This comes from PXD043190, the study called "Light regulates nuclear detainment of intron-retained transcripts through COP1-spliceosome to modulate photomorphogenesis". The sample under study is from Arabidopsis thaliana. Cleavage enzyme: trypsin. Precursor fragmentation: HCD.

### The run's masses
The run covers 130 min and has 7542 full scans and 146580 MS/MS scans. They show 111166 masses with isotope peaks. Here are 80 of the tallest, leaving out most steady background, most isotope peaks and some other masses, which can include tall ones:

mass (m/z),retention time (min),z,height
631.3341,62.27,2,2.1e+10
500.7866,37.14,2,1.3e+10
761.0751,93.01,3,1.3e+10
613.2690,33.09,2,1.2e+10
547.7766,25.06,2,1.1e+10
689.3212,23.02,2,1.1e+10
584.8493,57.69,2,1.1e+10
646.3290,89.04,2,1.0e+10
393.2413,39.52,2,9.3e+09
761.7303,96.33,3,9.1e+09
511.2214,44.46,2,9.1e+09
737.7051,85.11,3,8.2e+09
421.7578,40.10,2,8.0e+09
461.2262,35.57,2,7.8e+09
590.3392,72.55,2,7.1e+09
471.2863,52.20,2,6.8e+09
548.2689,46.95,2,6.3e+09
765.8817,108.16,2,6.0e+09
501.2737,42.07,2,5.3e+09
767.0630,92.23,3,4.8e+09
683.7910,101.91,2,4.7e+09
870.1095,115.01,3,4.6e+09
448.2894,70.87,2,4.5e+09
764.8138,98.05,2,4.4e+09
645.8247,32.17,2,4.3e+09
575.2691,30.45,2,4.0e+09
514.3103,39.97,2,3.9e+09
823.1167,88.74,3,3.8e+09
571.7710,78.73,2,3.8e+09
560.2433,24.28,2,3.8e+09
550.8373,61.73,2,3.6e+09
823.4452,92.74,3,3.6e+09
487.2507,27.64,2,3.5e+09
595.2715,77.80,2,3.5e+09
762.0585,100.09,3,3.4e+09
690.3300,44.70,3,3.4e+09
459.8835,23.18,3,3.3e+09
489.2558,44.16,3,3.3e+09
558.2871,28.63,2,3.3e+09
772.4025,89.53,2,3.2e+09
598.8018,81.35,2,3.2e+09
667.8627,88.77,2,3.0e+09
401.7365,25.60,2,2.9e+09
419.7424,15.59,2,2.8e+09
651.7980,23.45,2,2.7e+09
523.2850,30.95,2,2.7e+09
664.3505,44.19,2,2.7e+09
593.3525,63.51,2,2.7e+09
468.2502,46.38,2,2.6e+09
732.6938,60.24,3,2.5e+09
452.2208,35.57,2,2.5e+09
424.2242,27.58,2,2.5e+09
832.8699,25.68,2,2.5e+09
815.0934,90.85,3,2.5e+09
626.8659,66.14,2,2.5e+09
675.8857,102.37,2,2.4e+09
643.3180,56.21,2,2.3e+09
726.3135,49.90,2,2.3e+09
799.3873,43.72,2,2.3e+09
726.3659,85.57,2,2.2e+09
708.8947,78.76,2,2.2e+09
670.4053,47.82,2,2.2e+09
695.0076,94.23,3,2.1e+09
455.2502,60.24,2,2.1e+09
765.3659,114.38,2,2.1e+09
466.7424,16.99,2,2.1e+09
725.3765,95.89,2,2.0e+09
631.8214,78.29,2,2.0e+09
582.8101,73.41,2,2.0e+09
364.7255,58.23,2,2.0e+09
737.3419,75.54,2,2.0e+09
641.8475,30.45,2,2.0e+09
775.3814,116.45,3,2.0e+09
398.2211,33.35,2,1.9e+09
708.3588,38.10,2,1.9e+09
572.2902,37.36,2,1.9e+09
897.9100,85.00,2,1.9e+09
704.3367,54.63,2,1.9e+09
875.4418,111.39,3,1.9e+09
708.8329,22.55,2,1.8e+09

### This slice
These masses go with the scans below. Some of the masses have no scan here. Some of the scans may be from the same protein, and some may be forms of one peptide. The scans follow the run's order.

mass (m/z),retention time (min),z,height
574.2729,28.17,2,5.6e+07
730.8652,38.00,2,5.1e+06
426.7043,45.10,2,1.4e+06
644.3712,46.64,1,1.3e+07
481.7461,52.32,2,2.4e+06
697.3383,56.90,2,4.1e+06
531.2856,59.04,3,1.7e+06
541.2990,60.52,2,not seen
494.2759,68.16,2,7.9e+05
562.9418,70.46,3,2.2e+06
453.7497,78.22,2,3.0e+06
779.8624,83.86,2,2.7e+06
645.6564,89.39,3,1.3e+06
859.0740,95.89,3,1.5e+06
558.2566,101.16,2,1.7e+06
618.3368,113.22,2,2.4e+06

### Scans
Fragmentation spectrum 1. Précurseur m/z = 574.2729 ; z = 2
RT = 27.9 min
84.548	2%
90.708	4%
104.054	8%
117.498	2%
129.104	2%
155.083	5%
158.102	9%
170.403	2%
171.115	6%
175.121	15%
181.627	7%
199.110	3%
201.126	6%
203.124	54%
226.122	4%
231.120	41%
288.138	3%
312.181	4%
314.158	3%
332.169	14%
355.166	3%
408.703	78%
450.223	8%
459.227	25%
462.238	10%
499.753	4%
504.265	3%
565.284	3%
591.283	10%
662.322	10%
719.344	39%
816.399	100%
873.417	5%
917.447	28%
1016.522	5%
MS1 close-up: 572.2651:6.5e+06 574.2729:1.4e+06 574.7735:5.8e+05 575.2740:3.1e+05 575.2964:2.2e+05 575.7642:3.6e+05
Best candidate: MVTPGAEATDR [confident, 99%]
From: Fructose-bisphosphate aldolase 1, chloroplastic (FBA1, Q9SJU4)
Peak assignments: 175.12 is y1, 462.24 is y4, 591.28 is y5, 662.32 is y6, 719.34 is y7, 816.40 is y8, 408.70 is y8 2+, 917.45 is y9, 459.23 is y9 2+, 1016.52 is y10, 231.12 is b2, 332.17 is b3, 450.22 is y9-H2O 2+, 499.75 is y10-H2O 2+, 314.16 is b3-H2O, 203.12 is a2, 155.08 is internal PG, 171.12 is internal TP-CO, 199.11 is internal TP, 201.13 is internal VT, 226.12 is internal PGA, 355.17 is internal PGAE, 104.05 is imm(M)

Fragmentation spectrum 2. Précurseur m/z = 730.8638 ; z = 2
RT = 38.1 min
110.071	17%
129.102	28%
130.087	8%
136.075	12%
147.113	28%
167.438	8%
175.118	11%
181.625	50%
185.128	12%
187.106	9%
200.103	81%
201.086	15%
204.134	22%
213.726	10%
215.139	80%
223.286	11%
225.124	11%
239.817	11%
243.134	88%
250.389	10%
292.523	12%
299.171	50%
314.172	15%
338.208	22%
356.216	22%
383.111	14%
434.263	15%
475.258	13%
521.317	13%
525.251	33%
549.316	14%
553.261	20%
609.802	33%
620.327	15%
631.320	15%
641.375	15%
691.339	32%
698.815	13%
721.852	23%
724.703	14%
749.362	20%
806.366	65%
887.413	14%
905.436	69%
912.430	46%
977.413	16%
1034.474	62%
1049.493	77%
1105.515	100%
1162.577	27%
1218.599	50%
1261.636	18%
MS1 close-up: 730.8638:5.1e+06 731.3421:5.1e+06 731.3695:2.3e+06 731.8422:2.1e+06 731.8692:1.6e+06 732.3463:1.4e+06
Best candidate: EIIAEVDTDRDGK [confident, 99%]
From: Calcium-dependent protein kinase 3 (CPK3, Q42479)
Peak assignments: 147.11 is y1, 204.13 is y2, 475.26 is y4, 691.34 is y6, 806.37 is y7, 905.44 is y8, 1034.47 is y9, 1105.52 is y10, 553.26 is y10 2+, 1218.60 is y11, 609.80 is y11 2+, 243.13 is b2, 356.22 is b3, 129.10 is y1-H2O, 130.09 is y1-NH3, 187.11 is y2-NH3, 887.41 is y8-H2O, 225.12 is b2-H2O, 338.21 is b3-H2O, 215.14 is a2, 721.85 is p-H2O 2+, 185.13 is internal IA, 201.09 is internal AE, 314.17 is internal IAE

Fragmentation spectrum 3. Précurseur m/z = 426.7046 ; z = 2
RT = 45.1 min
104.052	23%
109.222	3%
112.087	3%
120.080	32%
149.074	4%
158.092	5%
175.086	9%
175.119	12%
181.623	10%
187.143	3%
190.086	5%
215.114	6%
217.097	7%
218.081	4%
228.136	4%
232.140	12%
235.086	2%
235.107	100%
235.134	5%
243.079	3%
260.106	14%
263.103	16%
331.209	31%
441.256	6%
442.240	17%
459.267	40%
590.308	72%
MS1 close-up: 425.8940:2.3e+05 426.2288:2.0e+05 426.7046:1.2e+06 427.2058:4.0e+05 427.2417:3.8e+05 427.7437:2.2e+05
Best candidate: DFMQVGR [confident, 99%]
From: Signal recognition particle 19 kDa protein (SRP19, Q943Z6)
Peak assignments: 175.12 is y1, 232.14 is y2, 331.21 is y3, 459.27 is y4, 590.31 is y5, 263.10 is b2, 158.09 is y1-NH3, 215.11 is y2-NH3, 441.26 is y4-H2O, 442.24 is y4-NH3, 235.11 is a2, 228.14 is internal QV, 260.11 is internal MQ, 104.05 is imm(M), 112.09 is imm(R-NH3), 120.08 is imm(F)

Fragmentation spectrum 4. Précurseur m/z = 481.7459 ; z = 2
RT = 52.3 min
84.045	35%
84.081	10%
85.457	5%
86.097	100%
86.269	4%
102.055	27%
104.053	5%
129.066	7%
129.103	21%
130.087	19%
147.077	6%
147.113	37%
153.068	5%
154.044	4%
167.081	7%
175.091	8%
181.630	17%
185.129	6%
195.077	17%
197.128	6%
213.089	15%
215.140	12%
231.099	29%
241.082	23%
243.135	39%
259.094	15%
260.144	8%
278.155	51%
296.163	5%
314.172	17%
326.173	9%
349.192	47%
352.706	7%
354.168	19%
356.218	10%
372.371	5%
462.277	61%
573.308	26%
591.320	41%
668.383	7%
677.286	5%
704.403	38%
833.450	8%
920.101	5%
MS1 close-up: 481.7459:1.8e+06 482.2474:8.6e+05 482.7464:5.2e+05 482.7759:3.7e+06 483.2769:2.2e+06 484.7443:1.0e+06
Best candidate: EELELAMK [confident, 99%]
From: Calcium-dependent protein kinase 3 (CPK3, Q42479)
Peak assignments: 147.11 is y1, 278.16 is y2, 349.19 is y3, 462.28 is y4, 591.32 is y5, 296.16 is y5 2+, 704.40 is y6, 352.71 is y6 2+, 833.45 is y7, 259.09 is b2, 129.10 is y1-H2O, 130.09 is y1-NH3, 260.14 is y2-H2O, 573.31 is y5-H2O, 241.08 is b2-H2O, 354.17 is b3-H2O, 102.06 is a1, 231.10 is a2, 185.13 is internal LA, 215.14 is internal EL-CO, 243.14 is internal EL, 314.17 is internal ELA, 356.22 is internal LEL, 84.05 is imm(E-H2O), 84.08 is imm(K-NH3), 86.10 is imm(L/I), 104.05 is imm(M)

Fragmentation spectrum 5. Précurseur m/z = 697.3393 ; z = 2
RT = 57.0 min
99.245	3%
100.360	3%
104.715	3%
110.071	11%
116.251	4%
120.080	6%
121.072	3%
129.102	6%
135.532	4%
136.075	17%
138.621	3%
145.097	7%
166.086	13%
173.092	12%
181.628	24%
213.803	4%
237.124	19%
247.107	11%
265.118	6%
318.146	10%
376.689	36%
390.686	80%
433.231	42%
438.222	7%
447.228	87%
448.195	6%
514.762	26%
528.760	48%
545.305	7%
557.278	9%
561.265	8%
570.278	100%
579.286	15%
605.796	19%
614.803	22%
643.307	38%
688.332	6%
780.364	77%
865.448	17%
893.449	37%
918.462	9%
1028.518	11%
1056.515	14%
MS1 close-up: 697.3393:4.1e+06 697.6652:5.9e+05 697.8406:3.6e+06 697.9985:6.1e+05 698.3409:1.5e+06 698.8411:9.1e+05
Best candidate: IEREDHLYTAF [confident, 99%]
From: Calcium-dependent protein kinase 3 (CPK3, Q42479)
Peak assignments: 166.09 is y1, 237.12 is y2, 643.31 is b5, 780.36 is b6, 390.69 is b6 2+, 893.45 is b7, 447.23 is b7 2+, 1056.52 is b8, 528.76 is b8 2+, 579.29 is b9 2+, 614.80 is b10 2+, 438.22 is b7-H2O 2+, 570.28 is b9-H2O 2+, 605.80 is b10-H2O 2+, 1028.52 is a8, 688.33 is p-H2O 2+, 145.10 is internal TA-CO, 173.09 is internal TA, 247.11 is internal YT-H2O, 265.12 is internal YT, 110.07 is imm(H), 120.08 is imm(F), 136.08 is imm(Y)

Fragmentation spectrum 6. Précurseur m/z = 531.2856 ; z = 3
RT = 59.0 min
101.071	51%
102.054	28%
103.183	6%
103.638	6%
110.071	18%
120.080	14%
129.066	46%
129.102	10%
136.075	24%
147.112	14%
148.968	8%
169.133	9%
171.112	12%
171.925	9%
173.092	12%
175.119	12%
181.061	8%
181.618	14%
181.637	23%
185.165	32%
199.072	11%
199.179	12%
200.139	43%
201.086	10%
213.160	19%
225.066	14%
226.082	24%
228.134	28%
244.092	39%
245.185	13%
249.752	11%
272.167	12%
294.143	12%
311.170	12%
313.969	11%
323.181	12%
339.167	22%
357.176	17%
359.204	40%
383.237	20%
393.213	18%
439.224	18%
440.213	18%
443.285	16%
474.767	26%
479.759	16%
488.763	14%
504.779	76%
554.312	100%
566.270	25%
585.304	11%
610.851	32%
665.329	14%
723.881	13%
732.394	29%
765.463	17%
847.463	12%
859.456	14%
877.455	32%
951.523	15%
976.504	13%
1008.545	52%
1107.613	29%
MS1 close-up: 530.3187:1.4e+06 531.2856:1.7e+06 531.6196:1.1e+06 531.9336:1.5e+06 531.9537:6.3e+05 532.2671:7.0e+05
Best candidate: GAENIVGGEHGKPTLL [confident, 99%]
From: Jacalin-related lectin 33 (JAL33, O04311)
Peak assignments: 245.19 is y2, 443.29 is y4, 765.46 is y7, 383.24 is y7 2+, 951.52 is y9, 1008.55 is y10, 504.78 is y10 2+, 1107.61 is y11, 554.31 is y11 2+, 610.85 is y12 2+, 732.39 is y14 2+, 129.07 is b2, 723.88 is y14-NH3 2+, 665.33 is b14-H2O 2+, 101.07 is a2, 173.09 is internal AE-CO, 185.17 is internal IV-CO, 200.14 is internal NI-CO, 201.09 is internal AE, 213.16 is internal IV, 226.08 is internal EN-H2O, 228.13 is internal NI, 244.09 is internal EN, 323.18 is internal HGK, 339.17 is internal ENI-H2O, 357.18 is internal ENI, 102.05 is imm(E), 110.07 is imm(H)

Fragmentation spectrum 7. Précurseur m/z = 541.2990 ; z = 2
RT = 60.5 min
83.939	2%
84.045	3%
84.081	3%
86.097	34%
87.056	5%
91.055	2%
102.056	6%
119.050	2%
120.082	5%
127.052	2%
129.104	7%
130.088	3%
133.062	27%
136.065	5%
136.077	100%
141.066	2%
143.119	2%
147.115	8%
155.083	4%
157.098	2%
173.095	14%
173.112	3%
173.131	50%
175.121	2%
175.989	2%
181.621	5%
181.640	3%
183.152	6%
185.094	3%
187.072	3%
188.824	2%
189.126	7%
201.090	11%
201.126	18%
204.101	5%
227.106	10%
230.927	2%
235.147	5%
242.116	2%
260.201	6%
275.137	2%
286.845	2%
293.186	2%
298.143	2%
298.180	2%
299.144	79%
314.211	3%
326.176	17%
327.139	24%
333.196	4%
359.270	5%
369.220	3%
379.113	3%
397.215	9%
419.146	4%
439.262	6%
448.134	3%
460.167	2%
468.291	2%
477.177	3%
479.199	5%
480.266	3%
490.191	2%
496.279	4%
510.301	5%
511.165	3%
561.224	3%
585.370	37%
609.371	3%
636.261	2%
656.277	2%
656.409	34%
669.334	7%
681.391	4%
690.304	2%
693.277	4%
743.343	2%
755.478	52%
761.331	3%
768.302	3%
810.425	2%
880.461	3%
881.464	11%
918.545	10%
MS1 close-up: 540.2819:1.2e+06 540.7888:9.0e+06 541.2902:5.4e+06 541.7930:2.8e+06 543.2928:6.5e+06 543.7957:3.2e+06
Best candidate: YYVAPEVLK [confident, 99%]
From: Calcium-dependent protein kinase 3 (CPK3, Q42479) (or a close relative)
Peak assignments: 147.12 is y1, 260.20 is y2, 359.27 is y3, 585.37 is y5, 293.19 is y5 2+, 656.41 is y6, 755.48 is y7, 918.55 is y8, 327.14 is b2, 129.10 is y1-H2O, 130.09 is y1-NH3, 299.14 is a2, 227.11 is internal PE, 298.14 is internal APE, 326.18 is internal PEV, 397.22 is internal VAPE, 439.26 is internal PEVL, 84.05 is imm(E-H2O), 84.08 is imm(K-NH3), 86.10 is imm(L/I), 102.06 is imm(E), 136.08 is imm(Y)

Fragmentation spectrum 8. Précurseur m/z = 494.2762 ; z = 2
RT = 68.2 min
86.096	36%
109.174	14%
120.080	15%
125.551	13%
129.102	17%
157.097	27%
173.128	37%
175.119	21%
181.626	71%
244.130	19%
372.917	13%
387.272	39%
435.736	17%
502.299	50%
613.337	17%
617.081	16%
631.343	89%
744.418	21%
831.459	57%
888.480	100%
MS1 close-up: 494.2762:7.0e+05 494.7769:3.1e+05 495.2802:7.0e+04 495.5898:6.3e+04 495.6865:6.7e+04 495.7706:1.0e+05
Best candidate: unassigned

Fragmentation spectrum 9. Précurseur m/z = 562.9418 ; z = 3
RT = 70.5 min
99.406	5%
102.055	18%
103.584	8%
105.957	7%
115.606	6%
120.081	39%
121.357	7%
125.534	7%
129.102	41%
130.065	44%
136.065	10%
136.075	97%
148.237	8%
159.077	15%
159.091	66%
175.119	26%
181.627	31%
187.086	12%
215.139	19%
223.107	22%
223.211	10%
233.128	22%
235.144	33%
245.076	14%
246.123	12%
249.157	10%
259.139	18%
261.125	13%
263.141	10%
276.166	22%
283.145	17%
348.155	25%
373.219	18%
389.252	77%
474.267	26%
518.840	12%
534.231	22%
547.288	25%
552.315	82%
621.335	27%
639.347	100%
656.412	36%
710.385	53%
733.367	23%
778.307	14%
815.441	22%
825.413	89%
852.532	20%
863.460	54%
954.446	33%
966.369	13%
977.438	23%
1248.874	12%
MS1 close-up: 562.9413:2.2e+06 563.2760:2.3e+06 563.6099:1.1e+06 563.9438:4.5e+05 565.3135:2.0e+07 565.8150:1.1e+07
Best candidate: KAPYSWEDASYLTR [confident, 99%]
From: Chaperone protein dnaJ 50 (C50, Q8GUN6)
Peak assignments: 175.12 is y1, 276.17 is y2, 389.25 is y3, 552.32 is y4, 639.35 is y5, 710.39 is y6, 825.41 is y7, 954.45 is y8, 547.29 is b5, 733.37 is b6, 977.44 is b8, 259.14 is y2-NH3, 621.34 is y5-H2O, 159.08 is internal AS, 215.14 is internal LT, 233.13 is internal PY-CO, 245.08 is internal ED, 261.13 is internal PY, 348.16 is internal PYS, 778.31 is internal PYSWED, 102.06 is imm(E), 136.08 is imm(Y), 159.09 is imm(W)

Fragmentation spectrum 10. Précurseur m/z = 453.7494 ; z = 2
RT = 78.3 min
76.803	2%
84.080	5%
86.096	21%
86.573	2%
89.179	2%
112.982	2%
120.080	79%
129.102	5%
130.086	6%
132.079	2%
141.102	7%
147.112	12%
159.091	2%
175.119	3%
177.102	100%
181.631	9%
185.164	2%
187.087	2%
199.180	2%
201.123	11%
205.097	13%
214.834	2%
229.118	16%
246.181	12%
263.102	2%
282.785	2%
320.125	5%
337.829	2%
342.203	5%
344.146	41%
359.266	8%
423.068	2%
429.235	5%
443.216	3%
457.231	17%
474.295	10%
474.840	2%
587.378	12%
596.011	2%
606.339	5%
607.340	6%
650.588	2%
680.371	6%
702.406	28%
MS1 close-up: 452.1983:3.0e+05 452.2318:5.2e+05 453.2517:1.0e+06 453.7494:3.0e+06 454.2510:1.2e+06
Best candidate: GFDIDLVK [confident, 99%]
From: Imidazole glycerol phosphate synthase hisHF, chloroplastic (HISN4, Q9SZ30)
Peak assignments: 147.11 is y1, 246.18 is y2, 359.27 is y3, 474.30 is y4, 587.38 is y5, 702.41 is y6, 205.10 is b2, 320.13 is b3, 129.10 is y1-H2O, 130.09 is y1-NH3, 187.09 is b2-H2O, 177.10 is a2, 201.12 is internal DI-CO, 229.12 is internal DI, 263.10 is internal FD, 342.20 is internal IDL, 344.15 is internal DID, 457.23 is internal DIDL, 84.08 is imm(K-NH3), 86.10 is imm(L/I), 120.08 is imm(F)

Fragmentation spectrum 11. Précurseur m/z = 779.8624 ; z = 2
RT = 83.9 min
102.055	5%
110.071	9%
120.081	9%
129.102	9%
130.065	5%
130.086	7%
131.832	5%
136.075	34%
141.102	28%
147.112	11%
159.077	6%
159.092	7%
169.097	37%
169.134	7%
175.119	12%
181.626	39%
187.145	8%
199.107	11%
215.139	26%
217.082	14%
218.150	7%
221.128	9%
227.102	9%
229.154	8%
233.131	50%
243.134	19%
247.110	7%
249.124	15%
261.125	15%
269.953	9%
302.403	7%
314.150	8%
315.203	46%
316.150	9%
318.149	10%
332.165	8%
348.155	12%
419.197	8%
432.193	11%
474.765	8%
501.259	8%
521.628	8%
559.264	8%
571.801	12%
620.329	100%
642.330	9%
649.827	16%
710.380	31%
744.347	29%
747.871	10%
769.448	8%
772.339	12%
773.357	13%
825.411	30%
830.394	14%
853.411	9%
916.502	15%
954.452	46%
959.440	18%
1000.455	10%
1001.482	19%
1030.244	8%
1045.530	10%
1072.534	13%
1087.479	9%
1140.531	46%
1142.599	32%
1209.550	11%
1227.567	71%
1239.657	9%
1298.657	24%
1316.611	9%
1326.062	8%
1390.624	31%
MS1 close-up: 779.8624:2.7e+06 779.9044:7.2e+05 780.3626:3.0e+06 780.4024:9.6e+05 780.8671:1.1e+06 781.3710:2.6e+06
Relative to scan 9, this peptide measures about 128.09 Da lighter. The peaks in common include that scan's y1, y6, y7 and y8. Shifted by that mass: that scan's b5 to 419.20 (b4 here).
Best candidate: APYSWEDASYLTR [confident, 99%]
From: Chaperone protein dnaJ 50 (C50, Q8GUN6)
Peak assignments: 175.12 is y1, 710.38 is y6, 825.41 is y7, 954.45 is y8, 1140.53 is y9, 1227.57 is y10, 1390.62 is y11, 744.35 is y12 2+, 169.10 is b2, 332.17 is b3, 419.20 is b4, 1209.55 is y10-H2O, 314.15 is b3-H2O, 141.10 is a2, 348.16 is internal PYS, 102.06 is imm(E), 136.08 is imm(Y), 159.09 is imm(W)
Looks chimeric with: M(+15.99)GINPIMM(+15.99)SAGELESGNAGEPAK (3+, m/z 779.36): 147.11 is y1, 218.15 is y2, 315.20 is y3, 318.15 is b3, 432.19 is b4, 642.33 is b6, 959.44 is y10, 1072.53 is y11

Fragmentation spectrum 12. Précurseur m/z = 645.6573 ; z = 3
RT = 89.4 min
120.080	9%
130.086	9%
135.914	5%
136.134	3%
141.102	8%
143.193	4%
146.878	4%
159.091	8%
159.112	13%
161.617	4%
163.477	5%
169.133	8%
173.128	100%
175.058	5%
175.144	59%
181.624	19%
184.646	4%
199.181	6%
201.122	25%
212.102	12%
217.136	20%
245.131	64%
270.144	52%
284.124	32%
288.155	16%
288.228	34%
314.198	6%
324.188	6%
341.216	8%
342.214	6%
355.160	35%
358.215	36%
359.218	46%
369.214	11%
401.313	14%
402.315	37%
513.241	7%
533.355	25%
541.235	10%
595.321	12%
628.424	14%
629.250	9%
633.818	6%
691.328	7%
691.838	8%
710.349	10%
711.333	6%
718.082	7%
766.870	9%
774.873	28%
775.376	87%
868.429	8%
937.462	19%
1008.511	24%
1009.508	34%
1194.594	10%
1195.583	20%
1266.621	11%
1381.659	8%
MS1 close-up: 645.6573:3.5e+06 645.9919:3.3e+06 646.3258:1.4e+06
Best candidate: SLSVPADAWANLDEYRK [confident, 99%]
From: Chaperone protein dnaJ 50 (C50, Q8GUN6)
Peak assignments: 595.32 is y4, 710.35 is y5, 937.46 is y7, 1008.51 is y8, 1194.59 is y9, 774.87 is y13 2+, 201.12 is b2, 288.16 is b3, 130.09 is y1-NH3, 270.14 is b3-H2O, 369.21 is b4-H2O, 173.13 is a2, 284.12 is internal PAD, 355.16 is internal PADA, 159.09 is imm(W)

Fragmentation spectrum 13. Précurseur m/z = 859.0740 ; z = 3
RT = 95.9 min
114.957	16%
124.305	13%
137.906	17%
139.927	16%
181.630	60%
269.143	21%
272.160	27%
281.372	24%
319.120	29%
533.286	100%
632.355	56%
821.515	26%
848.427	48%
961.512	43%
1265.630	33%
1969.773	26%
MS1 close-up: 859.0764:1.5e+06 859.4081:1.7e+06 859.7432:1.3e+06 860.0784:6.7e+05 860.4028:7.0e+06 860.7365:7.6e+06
Best candidate: TAVLEAPDVDNGESSEITDVPNFR [possible, 60%]; alternatively something else [possible, 40%]
From: Serine/threonine-protein kinase BSK3 (BSK3, Q8W4L3), if the peptide is right
Peak assignments: 533.29 is y4, 632.36 is y5, 848.43 is y7, 961.51 is y8, 272.16 is b3

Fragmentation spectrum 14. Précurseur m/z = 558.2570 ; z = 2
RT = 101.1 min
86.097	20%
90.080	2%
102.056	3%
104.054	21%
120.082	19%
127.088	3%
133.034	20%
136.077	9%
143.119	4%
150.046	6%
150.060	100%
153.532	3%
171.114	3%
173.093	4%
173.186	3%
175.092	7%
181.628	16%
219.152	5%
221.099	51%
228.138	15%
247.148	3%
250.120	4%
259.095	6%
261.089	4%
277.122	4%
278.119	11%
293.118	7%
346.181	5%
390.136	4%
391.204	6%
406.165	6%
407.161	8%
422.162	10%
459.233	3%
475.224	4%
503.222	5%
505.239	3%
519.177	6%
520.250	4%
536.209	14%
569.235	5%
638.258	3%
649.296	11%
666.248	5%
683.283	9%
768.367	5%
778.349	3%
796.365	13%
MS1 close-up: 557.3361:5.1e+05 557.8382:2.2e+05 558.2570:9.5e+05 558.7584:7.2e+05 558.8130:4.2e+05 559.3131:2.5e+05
Best candidate: INYEEFVAM [confident, 99%]
From: Calcium-dependent protein kinase 3 (CPK3, Q42479) (or a close relative)
Peak assignments: 150.06 is y1, 221.10 is y2, 228.14 is b2, 391.20 is b3, 520.25 is b4, 649.30 is b5, 796.37 is b6, 503.22 is b4-NH3, 778.35 is b6-H2O, 768.37 is a6, 143.12 is internal VA-CO, 171.11 is internal VA, 219.15 is internal FV-CO, 247.15 is internal FV, 259.10 is internal EE, 277.12 is internal EF, 278.12 is internal NY, 293.12 is internal YE, 406.17 is internal EEF, 407.16 is internal NYE, 422.16 is internal YEE, 505.24 is internal EEFV, 536.21 is internal NYEE, 569.24 is internal YEEF, 86.10 is imm(L/I), 102.06 is imm(E), 104.05 is imm(M), 120.08 is imm(F), 136.08 is imm(Y)

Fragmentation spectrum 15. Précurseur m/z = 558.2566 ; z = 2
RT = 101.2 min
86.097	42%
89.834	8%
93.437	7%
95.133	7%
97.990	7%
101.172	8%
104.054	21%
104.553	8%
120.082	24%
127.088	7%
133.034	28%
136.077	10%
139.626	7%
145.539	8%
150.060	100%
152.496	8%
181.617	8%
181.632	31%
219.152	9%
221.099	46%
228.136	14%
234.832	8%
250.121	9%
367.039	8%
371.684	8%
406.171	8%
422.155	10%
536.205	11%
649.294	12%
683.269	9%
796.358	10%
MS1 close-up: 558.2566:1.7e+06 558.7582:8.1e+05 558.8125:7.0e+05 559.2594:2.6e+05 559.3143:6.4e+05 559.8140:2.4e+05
The same precursor as scan 14 and at about the same time. The peaks in common include that scan's b2, b5, b6, y1 and y2.
Best candidate: INYEEFVAM [confident, 99%]
From: Calcium-dependent protein kinase 3 (CPK3, Q42479) (or a close relative)
Peak assignments: 150.06 is y1, 221.10 is y2, 228.14 is b2, 649.29 is b5, 796.36 is b6, 536.21 is internal NYEE, 86.10 is imm(L/I), 104.05 is imm(M), 120.08 is imm(F), 136.08 is imm(Y)

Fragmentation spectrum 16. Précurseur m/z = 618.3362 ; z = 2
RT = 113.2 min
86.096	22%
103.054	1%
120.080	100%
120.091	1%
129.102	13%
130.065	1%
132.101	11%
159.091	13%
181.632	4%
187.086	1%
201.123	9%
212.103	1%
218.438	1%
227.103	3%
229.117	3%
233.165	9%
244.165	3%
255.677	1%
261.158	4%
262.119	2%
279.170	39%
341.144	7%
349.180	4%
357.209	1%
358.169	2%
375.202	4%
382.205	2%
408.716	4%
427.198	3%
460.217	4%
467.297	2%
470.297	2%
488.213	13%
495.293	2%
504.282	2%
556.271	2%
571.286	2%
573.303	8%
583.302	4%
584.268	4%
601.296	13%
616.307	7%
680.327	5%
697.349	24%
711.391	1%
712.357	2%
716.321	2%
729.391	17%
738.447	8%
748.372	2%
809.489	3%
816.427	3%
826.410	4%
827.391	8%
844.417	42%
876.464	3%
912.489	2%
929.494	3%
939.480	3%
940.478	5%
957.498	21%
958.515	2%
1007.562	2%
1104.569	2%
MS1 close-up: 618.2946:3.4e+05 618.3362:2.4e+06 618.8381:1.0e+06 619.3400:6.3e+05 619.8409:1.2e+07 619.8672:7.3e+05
Best candidate: DLKPENFLFL [confident, 99%]
From: Calcium-dependent protein kinase 3 (CPK3, Q42479)
Peak assignments: 132.10 is y1, 279.17 is y2, 1007.56 is y8, 504.28 is y8 2+, 229.12 is b2, 357.21 is b3, 583.30 is b5, 697.35 is b6, 349.18 is b6 2+, 844.42 is b7, 957.50 is b8, 1104.57 is b9, 261.16 is y2-H2O, 680.33 is b6-NH3, 826.41 is b7-H2O, 827.39 is b7-NH3, 939.48 is b8-H2O, 940.48 is b8-NH3, 201.12 is a2, 816.43 is a7, 227.10 is internal PE, 262.12 is internal NF, 341.14 is internal PEN, 375.20 is internal NFL, 488.21 is internal PENF, 601.30 is internal PENFL, 86.10 is imm(L/I), 120.08 is imm(F)

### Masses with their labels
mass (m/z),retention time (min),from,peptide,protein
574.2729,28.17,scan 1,MVTPGAEATDR,FBA1
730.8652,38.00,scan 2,EIIAEVDTDRDGK,CPK3
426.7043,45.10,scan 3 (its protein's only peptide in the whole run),DFMQVGR,SRP19 (rests on one peptide)
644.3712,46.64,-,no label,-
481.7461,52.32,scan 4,EELELAMK,CPK3
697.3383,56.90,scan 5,IEREDHLYTAF,CPK3
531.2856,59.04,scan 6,GAENIVGGEHGKPTLL,JAL33
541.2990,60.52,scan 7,YYVAPEVLK,CPK3 (or a close relative)
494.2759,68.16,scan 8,no label,-
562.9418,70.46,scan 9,KAPYSWEDASYLTR,C50
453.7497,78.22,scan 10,GFDIDLVK,HISN4
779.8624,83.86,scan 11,APYSWEDASYLTR,C50
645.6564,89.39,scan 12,SLSVPADAWANLDEYRK,C50
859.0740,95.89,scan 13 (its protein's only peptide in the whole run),TAVLEAPDVDNGESSEITDVPNFR (uncertain),"BSK3, if the peptide is right (rests on one peptide)"
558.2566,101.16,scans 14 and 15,INYEEFVAM,CPK3 (or a close relative)
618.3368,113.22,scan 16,DLKPENFLFL,CPK3

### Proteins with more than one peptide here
- Scans 2, 4, 5, 7, 14, 15 and 16: 6 peptides of Calcium-dependent protein kinase 3 (CPK3, Q42479). These scans cover residues 202-211, 244-252, 450-460, 474-481 and 493-514 of its 529 residues. 2 of the peptides could also come from a close relative.
- Scans 9, 11 and 12: 3 peptides of Chaperone protein dnaJ 50 (C50, Q8GUN6). These scans cover residues 240-253 and 255-271 of its 300 residues.